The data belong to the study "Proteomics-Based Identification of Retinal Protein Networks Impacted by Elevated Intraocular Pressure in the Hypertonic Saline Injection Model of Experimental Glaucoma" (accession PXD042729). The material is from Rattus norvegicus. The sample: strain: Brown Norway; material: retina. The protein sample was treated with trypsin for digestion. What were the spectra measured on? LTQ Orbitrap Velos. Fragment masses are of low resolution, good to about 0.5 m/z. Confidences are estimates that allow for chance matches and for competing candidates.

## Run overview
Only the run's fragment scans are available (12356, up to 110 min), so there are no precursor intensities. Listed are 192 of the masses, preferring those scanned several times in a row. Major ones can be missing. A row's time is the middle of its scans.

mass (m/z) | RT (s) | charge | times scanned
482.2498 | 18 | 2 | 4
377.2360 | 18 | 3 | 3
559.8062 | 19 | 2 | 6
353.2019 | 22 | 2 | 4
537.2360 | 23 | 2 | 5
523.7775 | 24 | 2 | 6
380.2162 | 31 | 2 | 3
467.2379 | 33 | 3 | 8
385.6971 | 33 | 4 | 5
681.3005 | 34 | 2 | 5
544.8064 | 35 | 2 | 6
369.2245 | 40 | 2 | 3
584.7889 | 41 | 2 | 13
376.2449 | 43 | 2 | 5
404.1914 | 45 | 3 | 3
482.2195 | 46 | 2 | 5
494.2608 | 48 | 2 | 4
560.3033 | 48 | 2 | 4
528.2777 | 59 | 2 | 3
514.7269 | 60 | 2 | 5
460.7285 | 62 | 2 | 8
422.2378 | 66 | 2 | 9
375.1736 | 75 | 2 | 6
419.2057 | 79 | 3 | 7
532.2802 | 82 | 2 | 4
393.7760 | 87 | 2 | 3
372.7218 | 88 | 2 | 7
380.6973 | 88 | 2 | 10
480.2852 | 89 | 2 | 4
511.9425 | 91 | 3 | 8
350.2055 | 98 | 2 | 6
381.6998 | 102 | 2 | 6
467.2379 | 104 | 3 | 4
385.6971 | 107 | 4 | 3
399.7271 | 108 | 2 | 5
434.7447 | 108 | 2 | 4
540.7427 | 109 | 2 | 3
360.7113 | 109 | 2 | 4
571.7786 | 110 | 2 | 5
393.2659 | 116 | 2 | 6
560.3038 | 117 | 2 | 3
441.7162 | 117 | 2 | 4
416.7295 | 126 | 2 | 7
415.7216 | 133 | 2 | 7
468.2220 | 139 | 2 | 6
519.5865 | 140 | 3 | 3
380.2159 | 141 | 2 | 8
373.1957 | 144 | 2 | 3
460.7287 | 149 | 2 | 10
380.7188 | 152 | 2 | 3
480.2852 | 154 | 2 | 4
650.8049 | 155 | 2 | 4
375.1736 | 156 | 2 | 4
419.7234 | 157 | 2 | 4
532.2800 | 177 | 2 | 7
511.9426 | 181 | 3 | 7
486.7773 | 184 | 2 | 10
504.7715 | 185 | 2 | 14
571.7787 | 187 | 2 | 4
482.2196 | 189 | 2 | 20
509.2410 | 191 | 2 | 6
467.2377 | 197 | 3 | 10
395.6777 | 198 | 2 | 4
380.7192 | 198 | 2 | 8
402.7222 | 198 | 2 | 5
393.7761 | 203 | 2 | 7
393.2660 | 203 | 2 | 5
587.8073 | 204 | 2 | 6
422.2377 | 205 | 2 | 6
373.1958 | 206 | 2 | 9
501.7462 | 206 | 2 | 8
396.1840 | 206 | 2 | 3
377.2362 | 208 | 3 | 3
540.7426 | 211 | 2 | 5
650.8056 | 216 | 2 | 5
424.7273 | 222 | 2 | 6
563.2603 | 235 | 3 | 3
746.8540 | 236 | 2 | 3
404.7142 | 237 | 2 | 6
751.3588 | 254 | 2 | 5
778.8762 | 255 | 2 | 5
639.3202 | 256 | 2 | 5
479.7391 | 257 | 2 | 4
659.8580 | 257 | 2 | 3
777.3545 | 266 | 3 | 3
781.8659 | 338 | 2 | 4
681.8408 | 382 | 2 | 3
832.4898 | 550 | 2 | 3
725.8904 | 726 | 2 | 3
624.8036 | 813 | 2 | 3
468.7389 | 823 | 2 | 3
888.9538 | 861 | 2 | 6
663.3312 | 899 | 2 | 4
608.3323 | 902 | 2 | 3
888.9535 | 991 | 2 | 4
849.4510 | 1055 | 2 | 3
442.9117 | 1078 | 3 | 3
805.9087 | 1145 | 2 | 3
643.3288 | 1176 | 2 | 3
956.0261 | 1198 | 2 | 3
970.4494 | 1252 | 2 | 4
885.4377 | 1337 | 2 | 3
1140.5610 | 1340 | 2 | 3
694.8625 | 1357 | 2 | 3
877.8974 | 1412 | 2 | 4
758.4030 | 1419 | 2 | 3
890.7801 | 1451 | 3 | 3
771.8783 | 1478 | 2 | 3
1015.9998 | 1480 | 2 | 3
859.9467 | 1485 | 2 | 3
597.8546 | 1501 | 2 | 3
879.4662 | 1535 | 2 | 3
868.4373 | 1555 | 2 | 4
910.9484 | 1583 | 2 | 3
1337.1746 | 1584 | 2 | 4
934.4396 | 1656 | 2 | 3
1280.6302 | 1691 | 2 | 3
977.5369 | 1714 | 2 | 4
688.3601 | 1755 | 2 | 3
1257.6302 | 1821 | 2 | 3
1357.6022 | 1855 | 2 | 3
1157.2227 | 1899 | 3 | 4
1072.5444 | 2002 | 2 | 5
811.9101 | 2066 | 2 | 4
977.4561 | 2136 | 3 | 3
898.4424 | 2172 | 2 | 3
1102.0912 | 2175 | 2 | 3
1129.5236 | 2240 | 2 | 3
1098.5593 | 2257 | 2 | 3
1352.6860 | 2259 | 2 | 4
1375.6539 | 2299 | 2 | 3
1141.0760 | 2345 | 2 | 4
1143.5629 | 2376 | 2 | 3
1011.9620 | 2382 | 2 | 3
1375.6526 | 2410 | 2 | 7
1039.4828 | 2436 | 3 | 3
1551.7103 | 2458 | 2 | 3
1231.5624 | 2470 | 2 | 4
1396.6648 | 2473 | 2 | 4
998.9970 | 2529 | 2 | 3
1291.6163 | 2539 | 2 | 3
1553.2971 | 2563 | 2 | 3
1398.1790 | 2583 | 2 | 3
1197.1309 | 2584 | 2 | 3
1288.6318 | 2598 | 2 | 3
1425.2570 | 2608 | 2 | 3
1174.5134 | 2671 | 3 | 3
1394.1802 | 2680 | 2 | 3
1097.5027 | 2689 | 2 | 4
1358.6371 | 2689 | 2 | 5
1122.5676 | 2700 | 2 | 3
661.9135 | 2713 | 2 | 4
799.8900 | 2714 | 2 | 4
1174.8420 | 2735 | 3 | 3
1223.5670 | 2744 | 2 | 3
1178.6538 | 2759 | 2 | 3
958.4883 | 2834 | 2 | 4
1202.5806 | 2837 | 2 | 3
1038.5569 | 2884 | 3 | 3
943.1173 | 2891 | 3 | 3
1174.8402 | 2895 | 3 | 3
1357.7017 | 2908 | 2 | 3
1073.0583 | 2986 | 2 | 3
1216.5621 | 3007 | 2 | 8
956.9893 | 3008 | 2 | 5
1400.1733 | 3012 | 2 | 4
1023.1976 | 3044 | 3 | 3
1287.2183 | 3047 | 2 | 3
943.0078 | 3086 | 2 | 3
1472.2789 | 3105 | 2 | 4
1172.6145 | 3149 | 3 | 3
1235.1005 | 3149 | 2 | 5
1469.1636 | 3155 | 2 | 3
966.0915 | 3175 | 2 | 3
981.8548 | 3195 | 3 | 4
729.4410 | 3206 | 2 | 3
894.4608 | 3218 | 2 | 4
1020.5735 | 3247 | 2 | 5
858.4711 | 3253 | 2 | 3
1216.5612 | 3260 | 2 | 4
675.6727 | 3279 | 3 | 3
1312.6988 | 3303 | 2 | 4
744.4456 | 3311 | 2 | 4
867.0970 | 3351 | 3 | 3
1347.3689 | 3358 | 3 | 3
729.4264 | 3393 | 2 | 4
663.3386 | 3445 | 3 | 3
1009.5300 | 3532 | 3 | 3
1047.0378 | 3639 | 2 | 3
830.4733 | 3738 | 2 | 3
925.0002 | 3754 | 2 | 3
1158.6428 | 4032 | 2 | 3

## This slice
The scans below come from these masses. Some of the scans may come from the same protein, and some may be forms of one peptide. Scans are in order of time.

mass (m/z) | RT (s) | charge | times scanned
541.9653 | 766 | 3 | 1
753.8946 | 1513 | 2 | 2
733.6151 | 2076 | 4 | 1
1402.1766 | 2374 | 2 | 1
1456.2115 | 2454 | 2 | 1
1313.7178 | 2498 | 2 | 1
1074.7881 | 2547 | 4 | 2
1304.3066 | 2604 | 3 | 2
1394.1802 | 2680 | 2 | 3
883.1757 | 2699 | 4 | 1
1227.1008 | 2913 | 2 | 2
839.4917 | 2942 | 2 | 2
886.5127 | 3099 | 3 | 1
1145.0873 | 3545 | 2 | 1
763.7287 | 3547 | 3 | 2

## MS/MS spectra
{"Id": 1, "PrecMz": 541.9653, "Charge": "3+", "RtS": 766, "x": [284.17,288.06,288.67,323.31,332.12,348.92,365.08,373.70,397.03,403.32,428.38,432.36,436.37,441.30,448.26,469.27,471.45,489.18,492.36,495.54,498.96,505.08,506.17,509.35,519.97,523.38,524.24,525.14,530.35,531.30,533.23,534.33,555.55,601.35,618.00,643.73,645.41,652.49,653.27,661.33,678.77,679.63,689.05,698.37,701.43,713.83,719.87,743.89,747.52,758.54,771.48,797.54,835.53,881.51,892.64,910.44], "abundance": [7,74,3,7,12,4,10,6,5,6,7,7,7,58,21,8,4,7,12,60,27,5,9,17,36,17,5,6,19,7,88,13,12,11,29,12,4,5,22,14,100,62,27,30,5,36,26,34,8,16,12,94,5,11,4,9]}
Fragment annotation: b(12)(2+) 533.23, y(14)(2+) 601.35, b(14)(2+) 618.00, b(15)(2+) 653.27, b(16)(2+) 689.05, y(16)(2+) 698.37
Assignment: LDGHAKGGGALSAVAATK (near certain, 99%)

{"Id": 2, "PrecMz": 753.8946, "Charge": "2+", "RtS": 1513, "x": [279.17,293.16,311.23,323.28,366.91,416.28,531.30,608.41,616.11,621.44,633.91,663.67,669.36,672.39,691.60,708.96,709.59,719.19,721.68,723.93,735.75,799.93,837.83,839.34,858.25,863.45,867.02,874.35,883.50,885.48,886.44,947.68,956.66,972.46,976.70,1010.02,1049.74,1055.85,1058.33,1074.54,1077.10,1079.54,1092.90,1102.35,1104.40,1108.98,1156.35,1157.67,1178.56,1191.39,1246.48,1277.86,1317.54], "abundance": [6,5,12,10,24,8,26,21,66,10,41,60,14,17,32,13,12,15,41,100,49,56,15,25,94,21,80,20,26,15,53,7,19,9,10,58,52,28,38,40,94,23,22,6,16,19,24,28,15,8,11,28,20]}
Fragment annotation: y(3)-18 311.23, y(4) 416.28, y(5) 531.30, b(5) 621.44, b(7) 863.45, y(8) 886.44, b(8) 976.70, y(9) 1049.74, b(10) 1178.56, y(11) 1277.86
Assignment: TKEVYELLDSPGR (very likely, 90%)

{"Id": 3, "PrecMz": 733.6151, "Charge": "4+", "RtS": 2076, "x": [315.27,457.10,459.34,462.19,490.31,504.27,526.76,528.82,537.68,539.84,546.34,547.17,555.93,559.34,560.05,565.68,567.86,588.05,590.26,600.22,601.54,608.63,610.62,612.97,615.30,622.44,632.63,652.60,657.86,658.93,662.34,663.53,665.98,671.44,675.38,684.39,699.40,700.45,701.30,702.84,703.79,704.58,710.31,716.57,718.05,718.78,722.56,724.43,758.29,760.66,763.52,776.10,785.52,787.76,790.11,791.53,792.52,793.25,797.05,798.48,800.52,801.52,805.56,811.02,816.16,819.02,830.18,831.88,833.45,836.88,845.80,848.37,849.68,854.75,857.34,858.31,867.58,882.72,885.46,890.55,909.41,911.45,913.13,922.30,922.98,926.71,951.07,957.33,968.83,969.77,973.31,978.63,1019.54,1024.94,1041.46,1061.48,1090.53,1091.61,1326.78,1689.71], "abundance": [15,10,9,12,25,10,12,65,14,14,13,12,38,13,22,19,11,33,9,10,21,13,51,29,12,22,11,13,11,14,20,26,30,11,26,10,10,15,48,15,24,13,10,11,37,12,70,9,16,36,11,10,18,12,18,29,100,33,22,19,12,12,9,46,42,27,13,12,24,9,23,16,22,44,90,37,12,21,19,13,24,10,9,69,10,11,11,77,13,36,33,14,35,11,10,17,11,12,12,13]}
Fragment annotation: y(13)(3+) 528.82, b(5)-17 600.22, b(11)(2+) 610.62, y(10)(2+) 612.97, b(12)-18(2+) 665.98, b(13)-18(2+) 722.56, b(19)(3+) 760.66, y(7)-18 791.53, y(13)(2+) 792.52, b(7) 833.45, b(15)(2+) 854.75, y(14)(2+) 857.34, b(8) 890.55, y(16)(2+) 957.33, b(17)(2+) 968.83, b(9) 1019.54, b(10) 1090.53, y(9)-18 1091.61
Assignment: KLNFNSEGEAEELM(ox)VDNWRPAQPLK (near certain, 99%)

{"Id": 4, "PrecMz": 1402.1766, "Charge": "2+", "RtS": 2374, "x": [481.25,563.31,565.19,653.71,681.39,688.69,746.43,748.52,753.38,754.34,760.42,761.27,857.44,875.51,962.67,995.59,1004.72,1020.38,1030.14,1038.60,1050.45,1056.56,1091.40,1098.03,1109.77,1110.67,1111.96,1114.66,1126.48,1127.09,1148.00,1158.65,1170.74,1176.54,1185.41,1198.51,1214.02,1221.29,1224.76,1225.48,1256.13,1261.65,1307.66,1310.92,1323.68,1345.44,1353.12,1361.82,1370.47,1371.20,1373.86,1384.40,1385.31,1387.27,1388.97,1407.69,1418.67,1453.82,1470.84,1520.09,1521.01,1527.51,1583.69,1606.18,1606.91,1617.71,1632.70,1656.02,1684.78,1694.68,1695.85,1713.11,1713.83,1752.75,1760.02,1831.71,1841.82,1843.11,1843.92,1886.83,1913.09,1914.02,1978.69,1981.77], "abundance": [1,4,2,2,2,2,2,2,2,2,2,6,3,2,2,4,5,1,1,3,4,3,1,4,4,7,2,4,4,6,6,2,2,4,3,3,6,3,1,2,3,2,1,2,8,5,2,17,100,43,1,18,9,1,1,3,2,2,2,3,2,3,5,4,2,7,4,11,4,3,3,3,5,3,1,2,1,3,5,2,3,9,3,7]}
Fragment annotation: y(8) 995.59, y(9) 1109.77, y(19)(2+) 1114.66, y(11) 1323.68, y(13) 1583.69, b(15) 1694.68, y(16) 1913.09
Assignment: LNFNSEGEAEELM(ox)VDNWRPAQPLK (very likely, 90%)

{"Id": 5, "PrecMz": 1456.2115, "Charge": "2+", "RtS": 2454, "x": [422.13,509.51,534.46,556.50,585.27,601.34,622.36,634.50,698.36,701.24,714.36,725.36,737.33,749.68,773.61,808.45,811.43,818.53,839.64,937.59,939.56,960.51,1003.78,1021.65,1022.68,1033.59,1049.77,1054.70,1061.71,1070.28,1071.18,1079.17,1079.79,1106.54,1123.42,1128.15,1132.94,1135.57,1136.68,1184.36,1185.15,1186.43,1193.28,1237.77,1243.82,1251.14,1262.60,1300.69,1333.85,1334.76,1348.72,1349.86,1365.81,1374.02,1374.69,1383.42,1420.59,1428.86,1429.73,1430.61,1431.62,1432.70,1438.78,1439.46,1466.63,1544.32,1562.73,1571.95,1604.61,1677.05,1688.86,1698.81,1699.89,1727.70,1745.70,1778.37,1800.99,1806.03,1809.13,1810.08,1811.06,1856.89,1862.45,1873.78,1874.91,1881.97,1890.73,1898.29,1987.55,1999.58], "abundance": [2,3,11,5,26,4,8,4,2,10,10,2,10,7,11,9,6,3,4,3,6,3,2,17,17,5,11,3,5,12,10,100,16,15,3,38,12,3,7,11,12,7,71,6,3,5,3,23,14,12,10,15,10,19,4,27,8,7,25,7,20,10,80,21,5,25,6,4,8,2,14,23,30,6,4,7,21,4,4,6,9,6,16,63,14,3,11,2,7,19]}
Fragment annotation: y(4) 585.27, b(6)-18 622.36, y(5) 698.36, b(7)-18 737.33, y(6) 811.43, b(8)-17 839.64, y(8) 1021.65, y(19)-18(2+) 1070.28, y(19)(2+) 1079.17, y(20)(2+) 1136.68, y(21)-18(2+) 1184.36, y(21)(2+) 1193.28, y(10) 1262.60, y(24)(2+) 1348.72, y(11) 1349.86, b(25)(2+) or y(25)-18(2+) 1383.42, y(12)-18 1428.86, y(12)-17 1429.73, y(12)-17 isotope 1430.61, b(15) 1562.73, y(14) 1698.81, y(14) isotope 1699.89, y(15)-18 1809.13, y(15)-17 1810.08, b(18)-17 1873.78, b(18)-17 isotope 1874.91, b(18) 1890.73
Assignment: QSPVDIDTGTAQHDPSLQPLLIC(cam)YDK (near certain, 99%)

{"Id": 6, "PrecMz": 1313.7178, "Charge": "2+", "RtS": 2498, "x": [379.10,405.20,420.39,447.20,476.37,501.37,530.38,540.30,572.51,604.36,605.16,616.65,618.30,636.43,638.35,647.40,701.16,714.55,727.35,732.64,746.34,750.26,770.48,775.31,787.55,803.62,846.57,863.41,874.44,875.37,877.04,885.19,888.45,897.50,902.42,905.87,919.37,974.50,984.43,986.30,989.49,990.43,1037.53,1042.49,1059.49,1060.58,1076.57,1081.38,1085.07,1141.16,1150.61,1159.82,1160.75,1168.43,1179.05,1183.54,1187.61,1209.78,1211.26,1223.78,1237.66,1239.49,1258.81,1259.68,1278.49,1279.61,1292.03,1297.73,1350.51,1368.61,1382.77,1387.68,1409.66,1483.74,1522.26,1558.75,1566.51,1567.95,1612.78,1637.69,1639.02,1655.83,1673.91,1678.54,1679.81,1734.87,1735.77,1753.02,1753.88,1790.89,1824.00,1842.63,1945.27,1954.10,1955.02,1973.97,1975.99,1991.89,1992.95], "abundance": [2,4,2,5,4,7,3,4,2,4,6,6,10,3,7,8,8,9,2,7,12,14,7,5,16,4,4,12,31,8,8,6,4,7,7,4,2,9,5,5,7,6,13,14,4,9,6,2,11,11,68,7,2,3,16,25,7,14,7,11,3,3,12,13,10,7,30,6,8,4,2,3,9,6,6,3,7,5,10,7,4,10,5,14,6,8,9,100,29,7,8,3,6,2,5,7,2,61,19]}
Fragment annotation: y(4) 501.37, y(5) 572.51, b(7)-17 618.30, a(9) 775.31, a(10) 846.57, b(10) 874.44, b(10) isotope 875.37, y(17)(2+) 877.04, y(8) 902.42, y(9) 989.49, y(10)-18 1042.49, y(10) 1060.58, y(23)-18(2+) 1141.16, y(23)(2+) 1150.61, y(11) 1159.82, y(11) isotope 1160.75, y(24)(2+) 1179.05, y(12) 1258.81, y(26)(2+) 1278.49, b(15)-18 1350.51, b(15) 1368.61, y(15) 1558.75, y(16) 1655.83, y(17)-18 1734.87, y(17)-17 1735.77, y(17) 1753.02, y(17) isotope 1753.88, y(18) 1824.00, b(21) 1954.10, y(20)-18 1973.97, y(20) 1991.89, y(20) isotope 1992.95
Assignment: AAQGPPLPAAPPNADVVASTQTALLQK (near certain, 99%)

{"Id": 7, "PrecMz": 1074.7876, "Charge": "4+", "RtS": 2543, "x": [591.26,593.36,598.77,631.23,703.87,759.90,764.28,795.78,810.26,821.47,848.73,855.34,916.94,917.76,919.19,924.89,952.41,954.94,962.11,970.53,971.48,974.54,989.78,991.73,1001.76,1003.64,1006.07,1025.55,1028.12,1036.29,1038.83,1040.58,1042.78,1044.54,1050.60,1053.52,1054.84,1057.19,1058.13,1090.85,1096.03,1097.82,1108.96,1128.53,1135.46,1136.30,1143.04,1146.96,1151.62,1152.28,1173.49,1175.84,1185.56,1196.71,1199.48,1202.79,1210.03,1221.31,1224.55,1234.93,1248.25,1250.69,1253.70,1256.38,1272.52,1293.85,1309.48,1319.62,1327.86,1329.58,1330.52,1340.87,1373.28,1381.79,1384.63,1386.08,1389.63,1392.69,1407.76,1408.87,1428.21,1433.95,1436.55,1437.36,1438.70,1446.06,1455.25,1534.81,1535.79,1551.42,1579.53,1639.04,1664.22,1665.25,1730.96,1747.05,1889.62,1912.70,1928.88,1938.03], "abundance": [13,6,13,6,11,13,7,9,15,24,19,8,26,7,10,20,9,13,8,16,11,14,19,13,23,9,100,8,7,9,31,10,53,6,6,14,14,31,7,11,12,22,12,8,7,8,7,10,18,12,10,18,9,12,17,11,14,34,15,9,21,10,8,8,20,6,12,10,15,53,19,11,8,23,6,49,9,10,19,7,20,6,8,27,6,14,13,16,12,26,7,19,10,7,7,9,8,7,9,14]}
Fragment annotation: y(12)(2+) 703.87, y(7) 810.26, y(8)-18 952.41, y(8) 970.53, y(8) isotope 971.48, y(28)(3+) 1028.12, y(18)(2+) or b(20)(2+) 1042.78, y(29)(3+) 1057.19, b(10) 1128.53, b(22)(2+) 1175.84, y(10) 1196.71, y(22)(2+) 1221.31, y(24)(2+) 1329.58, y(37)(3+) 1340.87, b(26)(2+) 1381.79, y(25)(2+) 1386.08, b(27)(2+) 1446.06, y(13) 1534.81, y(13) isotope 1535.79, b(31)(2+) 1664.22, b(35)-18(2+) 1938.03
Assignment: EFPIANGDRQSPVDIDTGTAQHDPSLQPLLIC(cam)YDKVASK (near certain, 99%)

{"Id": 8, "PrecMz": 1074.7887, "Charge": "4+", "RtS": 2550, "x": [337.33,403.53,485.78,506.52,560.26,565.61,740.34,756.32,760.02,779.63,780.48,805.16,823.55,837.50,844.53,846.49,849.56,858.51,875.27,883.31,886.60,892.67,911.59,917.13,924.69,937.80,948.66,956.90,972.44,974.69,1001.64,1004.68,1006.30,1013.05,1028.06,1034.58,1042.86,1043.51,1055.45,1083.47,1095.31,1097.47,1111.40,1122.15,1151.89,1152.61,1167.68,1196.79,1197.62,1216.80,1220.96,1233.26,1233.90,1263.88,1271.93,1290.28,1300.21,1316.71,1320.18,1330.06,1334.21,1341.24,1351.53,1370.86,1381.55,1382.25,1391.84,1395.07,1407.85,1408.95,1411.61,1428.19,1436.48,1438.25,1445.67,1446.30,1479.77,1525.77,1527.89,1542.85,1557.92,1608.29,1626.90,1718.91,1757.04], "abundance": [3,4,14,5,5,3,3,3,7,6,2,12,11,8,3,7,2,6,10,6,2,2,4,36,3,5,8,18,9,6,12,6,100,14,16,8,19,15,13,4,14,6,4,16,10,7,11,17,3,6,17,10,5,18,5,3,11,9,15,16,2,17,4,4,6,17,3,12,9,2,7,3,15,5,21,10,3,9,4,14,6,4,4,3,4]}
Same precursor as scan 7 and at about the same time. Recurring here: scan 7's b(27)(2+), y(10), y(22)(2+) and y(28)(3+).
Fragment annotation: y(8)(2+) 485.78, b(8) 844.53, y(24)(3+) 886.60, a(9) 972.44, y(28)(3+) 1028.06, b(20)(2+) or y(18)(2+) 1042.86, y(9) 1083.47, y(31)(3+) 1151.89, y(10) 1196.79, y(22)(2+) 1220.96, b(23)(2+) 1233.26, y(23)(2+) 1271.93, y(24)-18(2+) 1320.18, b(13) 1411.61, b(27)(2+) 1445.67
Assignment: EFPIANGDRQSPVDIDTGTAQHDPSLQPLLIC(cam)YDKVASK (very likely, 90%)

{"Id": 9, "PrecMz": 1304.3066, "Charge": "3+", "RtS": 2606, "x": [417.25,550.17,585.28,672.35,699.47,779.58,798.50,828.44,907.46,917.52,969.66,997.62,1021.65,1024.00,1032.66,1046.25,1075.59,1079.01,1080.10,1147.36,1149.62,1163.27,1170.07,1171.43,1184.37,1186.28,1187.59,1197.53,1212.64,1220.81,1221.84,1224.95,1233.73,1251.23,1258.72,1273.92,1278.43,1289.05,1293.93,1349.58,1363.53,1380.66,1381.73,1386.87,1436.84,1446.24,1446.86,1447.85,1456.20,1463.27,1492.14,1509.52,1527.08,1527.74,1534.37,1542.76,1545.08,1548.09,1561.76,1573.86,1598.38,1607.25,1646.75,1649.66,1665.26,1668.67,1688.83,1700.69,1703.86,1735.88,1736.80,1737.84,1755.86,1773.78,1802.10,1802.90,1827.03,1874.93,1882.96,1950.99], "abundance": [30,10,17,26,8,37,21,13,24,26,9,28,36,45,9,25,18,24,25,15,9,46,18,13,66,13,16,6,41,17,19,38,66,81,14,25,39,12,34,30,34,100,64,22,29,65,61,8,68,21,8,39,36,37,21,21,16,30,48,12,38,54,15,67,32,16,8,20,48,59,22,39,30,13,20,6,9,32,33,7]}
Compared with scan 7, this peptide measures about 385.22 Da lighter. Moved by the same mass, divided by the ion's charge: scan 7's y(8) to 585.28 (y(4) here), y(13) to 1149.62 (y(9) here), y(37)(3+) to 1212.64 (y(33)(3+) here).
Fragment annotation: y(4) 585.28, b(6) 672.35, y(7)-17 907.46, y(8) 1021.65, y(19)(2+) 1079.01, y(9) 1149.62, b(32)(3+) 1163.27, a(11) 1187.59, b(11)-18 1197.53, y(33)(3+) 1212.64, y(11) 1349.58, b(27)-18(2+) 1436.84, y(12) 1446.86, y(12) isotope 1447.85, y(26)(2+) 1456.20, y(27)(2+) 1534.37, y(13) 1561.76, b(30)-18(2+) 1598.38, b(30)(2+) 1607.25, y(15) 1827.03, b(34)(2+) 1882.96
Assignment: EFPIANGDRQSPVDIDTGTAQHDPSLQPLLIC(cam)YDK (very likely, 90%)

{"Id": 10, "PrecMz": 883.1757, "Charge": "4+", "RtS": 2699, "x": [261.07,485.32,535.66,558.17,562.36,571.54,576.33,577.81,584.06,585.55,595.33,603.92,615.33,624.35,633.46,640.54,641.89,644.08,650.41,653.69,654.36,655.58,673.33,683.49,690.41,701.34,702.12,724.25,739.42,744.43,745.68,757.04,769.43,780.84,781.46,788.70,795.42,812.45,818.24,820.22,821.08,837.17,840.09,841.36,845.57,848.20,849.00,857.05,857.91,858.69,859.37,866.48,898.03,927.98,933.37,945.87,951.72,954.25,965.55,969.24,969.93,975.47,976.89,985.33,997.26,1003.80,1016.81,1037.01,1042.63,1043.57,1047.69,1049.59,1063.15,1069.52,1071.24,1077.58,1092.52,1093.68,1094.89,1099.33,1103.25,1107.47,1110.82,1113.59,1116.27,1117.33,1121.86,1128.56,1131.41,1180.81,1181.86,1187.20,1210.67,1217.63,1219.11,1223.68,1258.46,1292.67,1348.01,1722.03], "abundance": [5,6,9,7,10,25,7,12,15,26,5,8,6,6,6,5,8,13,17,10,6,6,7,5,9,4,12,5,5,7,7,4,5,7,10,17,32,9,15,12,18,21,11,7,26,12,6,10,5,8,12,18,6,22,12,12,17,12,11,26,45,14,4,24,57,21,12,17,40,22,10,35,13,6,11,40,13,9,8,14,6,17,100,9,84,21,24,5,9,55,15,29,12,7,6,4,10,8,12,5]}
Fragment annotation: y(11)(2+) 603.92, b(12)(2+) 650.41, y(12)(2+) 653.69, y(20)(3+) 744.43, b(14)(2+) 781.46, y(15)(2+) 820.22, y(23)(3+) 858.69, y(9) 965.55, y(18)(2+) 985.33, b(18)(2+) 1003.80, y(19)(2+) 1042.63, b(19)(2+) 1077.58, y(30)(3+) 1110.82, y(20)(2+) 1116.27, y(21)(2+) 1180.81, b(22)(2+) 1219.11, b(24)(2+) 1348.01, y(31)(2+) 1722.03
Assignment: SIVNN(deam)GHSFNVEFDDSQDFAVLKEGPLSGSYR (toss-up, 60%) / SIVN(deam)NGHSFNVEFDDSQDFAVLKEGPLSGSYR (long shot, 10%) / SIVNNGHSFNVEFDDSQ(deam)DFAVLKEGPLSGSYR (long shot, 5%) / SIVNNGHSFNVEFDDSQDFAVLKEGPLSGSYR isolated at M+1 (long shot, 5%)

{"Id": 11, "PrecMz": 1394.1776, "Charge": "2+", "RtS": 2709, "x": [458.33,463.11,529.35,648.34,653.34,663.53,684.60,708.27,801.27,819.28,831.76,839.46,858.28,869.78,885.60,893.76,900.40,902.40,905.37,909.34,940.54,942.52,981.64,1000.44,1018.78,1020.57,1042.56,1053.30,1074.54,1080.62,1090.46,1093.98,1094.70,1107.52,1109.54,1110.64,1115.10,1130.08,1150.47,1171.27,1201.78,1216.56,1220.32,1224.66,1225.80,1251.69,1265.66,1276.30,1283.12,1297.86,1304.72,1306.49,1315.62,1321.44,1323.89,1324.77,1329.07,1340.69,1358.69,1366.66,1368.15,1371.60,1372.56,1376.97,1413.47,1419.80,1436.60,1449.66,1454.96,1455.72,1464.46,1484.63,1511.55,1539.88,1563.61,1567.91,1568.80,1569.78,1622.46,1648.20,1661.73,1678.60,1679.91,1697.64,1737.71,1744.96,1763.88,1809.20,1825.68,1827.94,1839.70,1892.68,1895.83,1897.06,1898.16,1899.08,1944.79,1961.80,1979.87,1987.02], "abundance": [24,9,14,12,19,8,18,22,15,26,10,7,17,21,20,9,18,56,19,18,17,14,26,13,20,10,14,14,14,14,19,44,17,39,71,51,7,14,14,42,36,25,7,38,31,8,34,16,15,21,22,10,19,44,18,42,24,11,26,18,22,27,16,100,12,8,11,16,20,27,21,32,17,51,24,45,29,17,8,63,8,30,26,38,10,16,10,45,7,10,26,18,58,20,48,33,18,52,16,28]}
Relative to scan 4, this peptide measures about 16.00 Da lighter. Shared peaks include that scan's y(9) and y(11). Moved by the same mass: scan 4's b(15) to 1678.60, y(13) to 1567.91.
Fragment annotation: y(6) 653.34, b(10)-17 1074.54, y(9) 1109.54, y(9) isotope 1110.64, b(11) 1220.32, y(10) 1224.66, y(10) isotope 1225.80, b(12)-18 1315.62, b(23)(2+) 1321.44, y(11) 1323.89, y(12) 1454.96, b(13) 1464.46, b(14) 1563.61, y(13) 1567.91, y(13) isotope 1568.80, b(15)-17 1661.73, b(15) 1678.60, y(14)-17 1679.91, y(15) 1825.68, b(17)-17 1961.80
Assignment: LNFNSEGEAEELMVDNWRPAQPLK (very likely, 90%)

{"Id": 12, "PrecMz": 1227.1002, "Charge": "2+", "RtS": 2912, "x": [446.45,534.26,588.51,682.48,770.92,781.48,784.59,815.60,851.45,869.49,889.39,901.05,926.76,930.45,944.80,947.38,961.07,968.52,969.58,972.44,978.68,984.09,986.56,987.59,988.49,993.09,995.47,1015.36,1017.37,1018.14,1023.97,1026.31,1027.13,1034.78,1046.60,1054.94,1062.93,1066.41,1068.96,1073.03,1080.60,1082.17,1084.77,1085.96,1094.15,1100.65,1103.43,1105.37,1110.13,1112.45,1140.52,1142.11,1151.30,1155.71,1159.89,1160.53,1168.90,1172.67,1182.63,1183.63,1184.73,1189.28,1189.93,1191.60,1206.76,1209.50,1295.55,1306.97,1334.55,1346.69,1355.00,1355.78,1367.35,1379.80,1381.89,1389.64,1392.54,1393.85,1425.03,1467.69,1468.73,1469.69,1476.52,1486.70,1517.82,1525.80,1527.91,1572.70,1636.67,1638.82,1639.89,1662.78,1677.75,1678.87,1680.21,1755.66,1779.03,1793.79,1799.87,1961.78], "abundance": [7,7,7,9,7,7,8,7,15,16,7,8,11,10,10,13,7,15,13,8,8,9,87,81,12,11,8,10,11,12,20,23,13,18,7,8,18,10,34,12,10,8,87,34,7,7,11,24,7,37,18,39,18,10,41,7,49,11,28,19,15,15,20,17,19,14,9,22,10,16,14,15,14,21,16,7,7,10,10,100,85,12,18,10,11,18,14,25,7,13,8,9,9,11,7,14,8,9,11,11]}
Fragment annotation: y(5) 446.45, b(7)-18 682.48, b(8) 815.60, y(9) 889.39, y(10)-18 968.52, y(10) 986.56, b(10) 1015.36, b(21)(2+) 1068.96, y(21)(2+) 1084.77, b(22)(2+) 1112.45, b(23)(2+) 1168.90, b(14) 1467.69, b(14) isotope 1468.73, y(15) 1525.80, y(16) 1638.82, y(16) isotope 1639.89, b(16) 1677.75, b(16) isotope 1678.87
Assignment: GVEPSTEDLSAHMLPLDSQGASLV (near certain, 99%)

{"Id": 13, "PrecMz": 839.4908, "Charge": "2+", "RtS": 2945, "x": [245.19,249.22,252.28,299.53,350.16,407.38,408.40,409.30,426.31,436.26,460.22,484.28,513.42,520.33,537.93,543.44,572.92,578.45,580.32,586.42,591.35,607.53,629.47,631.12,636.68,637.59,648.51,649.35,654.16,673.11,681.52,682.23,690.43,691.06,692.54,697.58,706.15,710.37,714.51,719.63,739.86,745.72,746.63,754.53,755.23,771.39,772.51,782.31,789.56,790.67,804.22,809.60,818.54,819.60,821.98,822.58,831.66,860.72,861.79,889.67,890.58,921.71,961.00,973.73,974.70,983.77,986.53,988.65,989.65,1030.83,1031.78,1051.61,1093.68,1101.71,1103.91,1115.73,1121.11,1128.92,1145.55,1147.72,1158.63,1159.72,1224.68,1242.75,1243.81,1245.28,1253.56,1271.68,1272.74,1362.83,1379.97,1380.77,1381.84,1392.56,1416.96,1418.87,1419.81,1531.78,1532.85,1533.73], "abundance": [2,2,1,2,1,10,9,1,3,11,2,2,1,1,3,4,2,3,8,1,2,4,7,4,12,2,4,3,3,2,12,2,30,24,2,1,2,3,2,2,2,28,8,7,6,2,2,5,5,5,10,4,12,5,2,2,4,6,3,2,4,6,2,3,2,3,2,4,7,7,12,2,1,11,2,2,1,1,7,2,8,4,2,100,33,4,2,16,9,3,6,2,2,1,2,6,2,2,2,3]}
Fragment annotation: y(3) 407.38, b(4) 436.26, b(13)(2+) 636.68, b(6) 648.51, y(13)-18(2+) 681.52, y(6) 690.43, y(14)-18(2+) 745.72, y(14)(2+) 754.53, y(7) 789.56, y(15)(2+) 804.22, b(8) 818.54, b(8) isotope 819.60, y(8) 860.72, y(8) isotope 861.79, y(9) 973.73, y(9) isotope 974.70, b(10) 988.65, y(10) 1030.83, b(11) 1101.71, b(12) 1158.63, b(12) isotope 1159.72, y(12)-18 1224.68, y(12) 1242.75, y(12) isotope 1243.81, b(13) 1271.68, b(13) isotope 1272.74, y(13)-17 1362.83, y(13) 1379.97, b(14) 1418.87, b(14) isotope 1419.81
Assignment: AVQHPDGLAVLGIFLK (near certain, 99%)

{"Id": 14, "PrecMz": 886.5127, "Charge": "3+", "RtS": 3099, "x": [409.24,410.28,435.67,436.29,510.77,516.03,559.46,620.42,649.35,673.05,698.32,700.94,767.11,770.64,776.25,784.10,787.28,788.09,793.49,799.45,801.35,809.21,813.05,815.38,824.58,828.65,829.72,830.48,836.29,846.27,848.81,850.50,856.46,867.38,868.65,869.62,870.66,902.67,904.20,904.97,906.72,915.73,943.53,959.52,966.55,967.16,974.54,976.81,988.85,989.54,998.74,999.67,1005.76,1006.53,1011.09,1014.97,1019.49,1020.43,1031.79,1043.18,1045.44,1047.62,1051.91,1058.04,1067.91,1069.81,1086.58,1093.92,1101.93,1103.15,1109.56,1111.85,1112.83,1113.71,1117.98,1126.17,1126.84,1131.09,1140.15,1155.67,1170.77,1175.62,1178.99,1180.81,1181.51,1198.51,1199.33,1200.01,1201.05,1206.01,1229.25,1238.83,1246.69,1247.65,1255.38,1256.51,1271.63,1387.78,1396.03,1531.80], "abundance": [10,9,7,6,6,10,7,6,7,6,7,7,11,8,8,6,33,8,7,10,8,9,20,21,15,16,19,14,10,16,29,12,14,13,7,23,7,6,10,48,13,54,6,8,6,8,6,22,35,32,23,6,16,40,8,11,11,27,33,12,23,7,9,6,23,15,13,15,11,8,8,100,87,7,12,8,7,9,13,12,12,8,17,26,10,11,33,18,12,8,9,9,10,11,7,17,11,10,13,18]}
Relative to scan 13, the neutral mass is about 979.55 Da heavier. Recurring here: that scan's b(4), b(10) and b(11).
Fragment annotation: b(4) 436.29, y(23)(3+) 787.28, y(8) 828.65, y(9)-17 868.65, b(18)-18(2+) 906.72, b(18)(2+) 915.73, b(10) 988.85, y(10) 998.74, y(20)(2+) 1005.76, b(21)(2+) 1043.18, b(11) 1101.93, y(22)(2+) 1111.85, y(11) 1126.84, b(25)(2+) 1256.51, b(15) 1531.80
Assignment: AVQHPDGLAVLGIFLKIGPASQGLQK (near certain, 99%)

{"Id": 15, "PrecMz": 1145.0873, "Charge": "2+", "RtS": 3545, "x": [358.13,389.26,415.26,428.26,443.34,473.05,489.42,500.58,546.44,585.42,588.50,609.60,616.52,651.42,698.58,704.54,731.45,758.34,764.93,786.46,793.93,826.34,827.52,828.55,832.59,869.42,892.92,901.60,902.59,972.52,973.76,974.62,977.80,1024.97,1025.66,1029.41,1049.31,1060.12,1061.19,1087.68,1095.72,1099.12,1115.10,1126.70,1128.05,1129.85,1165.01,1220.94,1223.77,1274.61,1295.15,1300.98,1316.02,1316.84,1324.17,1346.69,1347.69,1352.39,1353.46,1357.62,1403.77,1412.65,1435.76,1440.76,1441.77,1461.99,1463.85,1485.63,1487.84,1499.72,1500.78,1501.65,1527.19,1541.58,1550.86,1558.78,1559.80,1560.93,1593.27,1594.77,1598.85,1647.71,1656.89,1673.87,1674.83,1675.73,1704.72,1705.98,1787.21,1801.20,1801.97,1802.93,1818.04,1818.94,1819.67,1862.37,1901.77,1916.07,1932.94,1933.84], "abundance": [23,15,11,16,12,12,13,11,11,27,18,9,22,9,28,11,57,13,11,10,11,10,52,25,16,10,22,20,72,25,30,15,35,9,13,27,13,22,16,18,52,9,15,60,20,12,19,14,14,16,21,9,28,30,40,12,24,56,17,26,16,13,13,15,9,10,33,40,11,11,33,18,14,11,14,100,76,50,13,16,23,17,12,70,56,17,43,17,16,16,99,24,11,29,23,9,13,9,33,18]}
Fragment annotation: y(3) 358.13, b(4) 389.26, y(5) 585.42, a(6) 588.50, b(6) 616.52, y(6) 698.58, b(7) 731.45, y(7) 827.52, y(15)(2+) 901.60, a(10) 972.52, y(18)(2+) 1060.12, y(9) 1126.70, y(11) 1346.69, y(13) 1558.78, y(13) isotope 1559.80, y(14)-17 1656.89, y(14) 1673.87, y(14) isotope 1674.83, y(15) 1801.97, y(15) isotope 1802.93, b(16) 1818.04
Assignment: GLAFVQDPDGYWIEILNPNK (near certain, 99%)

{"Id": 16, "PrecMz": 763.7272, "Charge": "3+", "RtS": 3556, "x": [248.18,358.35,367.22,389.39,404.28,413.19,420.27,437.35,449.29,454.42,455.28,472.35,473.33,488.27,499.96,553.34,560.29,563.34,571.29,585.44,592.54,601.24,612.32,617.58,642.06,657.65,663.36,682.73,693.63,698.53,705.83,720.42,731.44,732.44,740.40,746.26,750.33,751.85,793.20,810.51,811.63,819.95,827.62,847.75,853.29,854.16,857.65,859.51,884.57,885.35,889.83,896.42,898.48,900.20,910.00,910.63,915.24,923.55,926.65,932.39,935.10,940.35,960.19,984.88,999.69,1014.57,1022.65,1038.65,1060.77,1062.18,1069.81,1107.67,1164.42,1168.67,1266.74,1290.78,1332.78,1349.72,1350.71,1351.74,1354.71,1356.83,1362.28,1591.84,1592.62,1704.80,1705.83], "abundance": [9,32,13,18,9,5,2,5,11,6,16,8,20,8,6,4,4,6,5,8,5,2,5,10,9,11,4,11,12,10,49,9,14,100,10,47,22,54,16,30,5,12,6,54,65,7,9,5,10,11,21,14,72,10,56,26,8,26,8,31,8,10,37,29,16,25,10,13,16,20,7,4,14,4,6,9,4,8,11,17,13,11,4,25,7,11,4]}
Same neutral mass as scan 15, in a different charge state and at about the same time. The peaks in common include that scan's b(4), y(3), y(5), y(6) and y(7).
Fragment annotation: y(3) 358.35, b(4) 389.39, y(4)-18 454.42, y(4)-17 455.28, y(4) 472.35, b(5) 488.27, y(5) 585.44, y(6) 698.53, b(7) or y(12)(2+) 731.44, b(8)-18 or y(7)-17 810.51, y(7) 827.62, b(15)(2+) 853.29, y(8)-17 923.55, b(9)-17 926.65, y(19)-18(2+) 1107.67, b(12)-17 1332.78, b(12) 1349.72, b(14) 1591.84, b(15) 1704.80, b(15) isotope 1705.83
Assignment: GLAFVQDPDGYWIEILNPNK (very likely, 90%)

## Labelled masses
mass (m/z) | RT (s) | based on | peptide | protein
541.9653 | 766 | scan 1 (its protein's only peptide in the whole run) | LDGHAKGGGALSAVAATK | Srp54 (rests on one peptide)
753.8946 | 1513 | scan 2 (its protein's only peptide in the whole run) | TKEVYELLDSPGR | Paics (rests on one peptide)
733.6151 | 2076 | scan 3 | KLNFNSEGEAEELM(ox)VDNWRPAQPLK | Ca2
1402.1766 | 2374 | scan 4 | LNFNSEGEAEELM(ox)VDNWRPAQPLK | Ca2
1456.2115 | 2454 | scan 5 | QSPVDIDTGTAQHDPSLQPLLIC(cam)YDK | Ca2
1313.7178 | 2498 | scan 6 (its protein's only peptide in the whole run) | AAQGPPLPAAPPNADVVASTQTALLQK | Znrd2 (rests on one peptide)
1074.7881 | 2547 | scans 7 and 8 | EFPIANGDRQSPVDIDTGTAQHDPSLQPLLIC(cam)YDKVASK | Ca2
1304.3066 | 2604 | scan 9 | EFPIANGDRQSPVDIDTGTAQHDPSLQPLLIC(cam)YDK | Ca2
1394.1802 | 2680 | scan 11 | LNFNSEGEAEELMVDNWRPAQPLK | Ca2
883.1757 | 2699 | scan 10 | SIVNN(deam)GHSFNVEFDDSQDFAVLKEGPLSGSYR (modification uncertain) | Ca2
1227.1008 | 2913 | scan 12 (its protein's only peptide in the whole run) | GVEPSTEDLSAHMLPLDSQGASLV | Ppp1r1a (rests on one peptide)
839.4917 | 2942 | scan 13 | AVQHPDGLAVLGIFLK | Ca2
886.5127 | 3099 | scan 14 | AVQHPDGLAVLGIFLKIGPASQGLQK | Ca2
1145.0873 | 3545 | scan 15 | GLAFVQDPDGYWIEILNPNK | Glo1
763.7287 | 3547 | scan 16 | GLAFVQDPDGYWIEILNPNK | Glo1

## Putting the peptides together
- Scans 3, 4, 5, 7, 8, 9, 10, 11, 13 and 14: 8 peptides of Carbonic anhydrase 2 (Ca2, P27139). These scans cover residues 19-89, 133-158 and 227-251 of its 260 residues.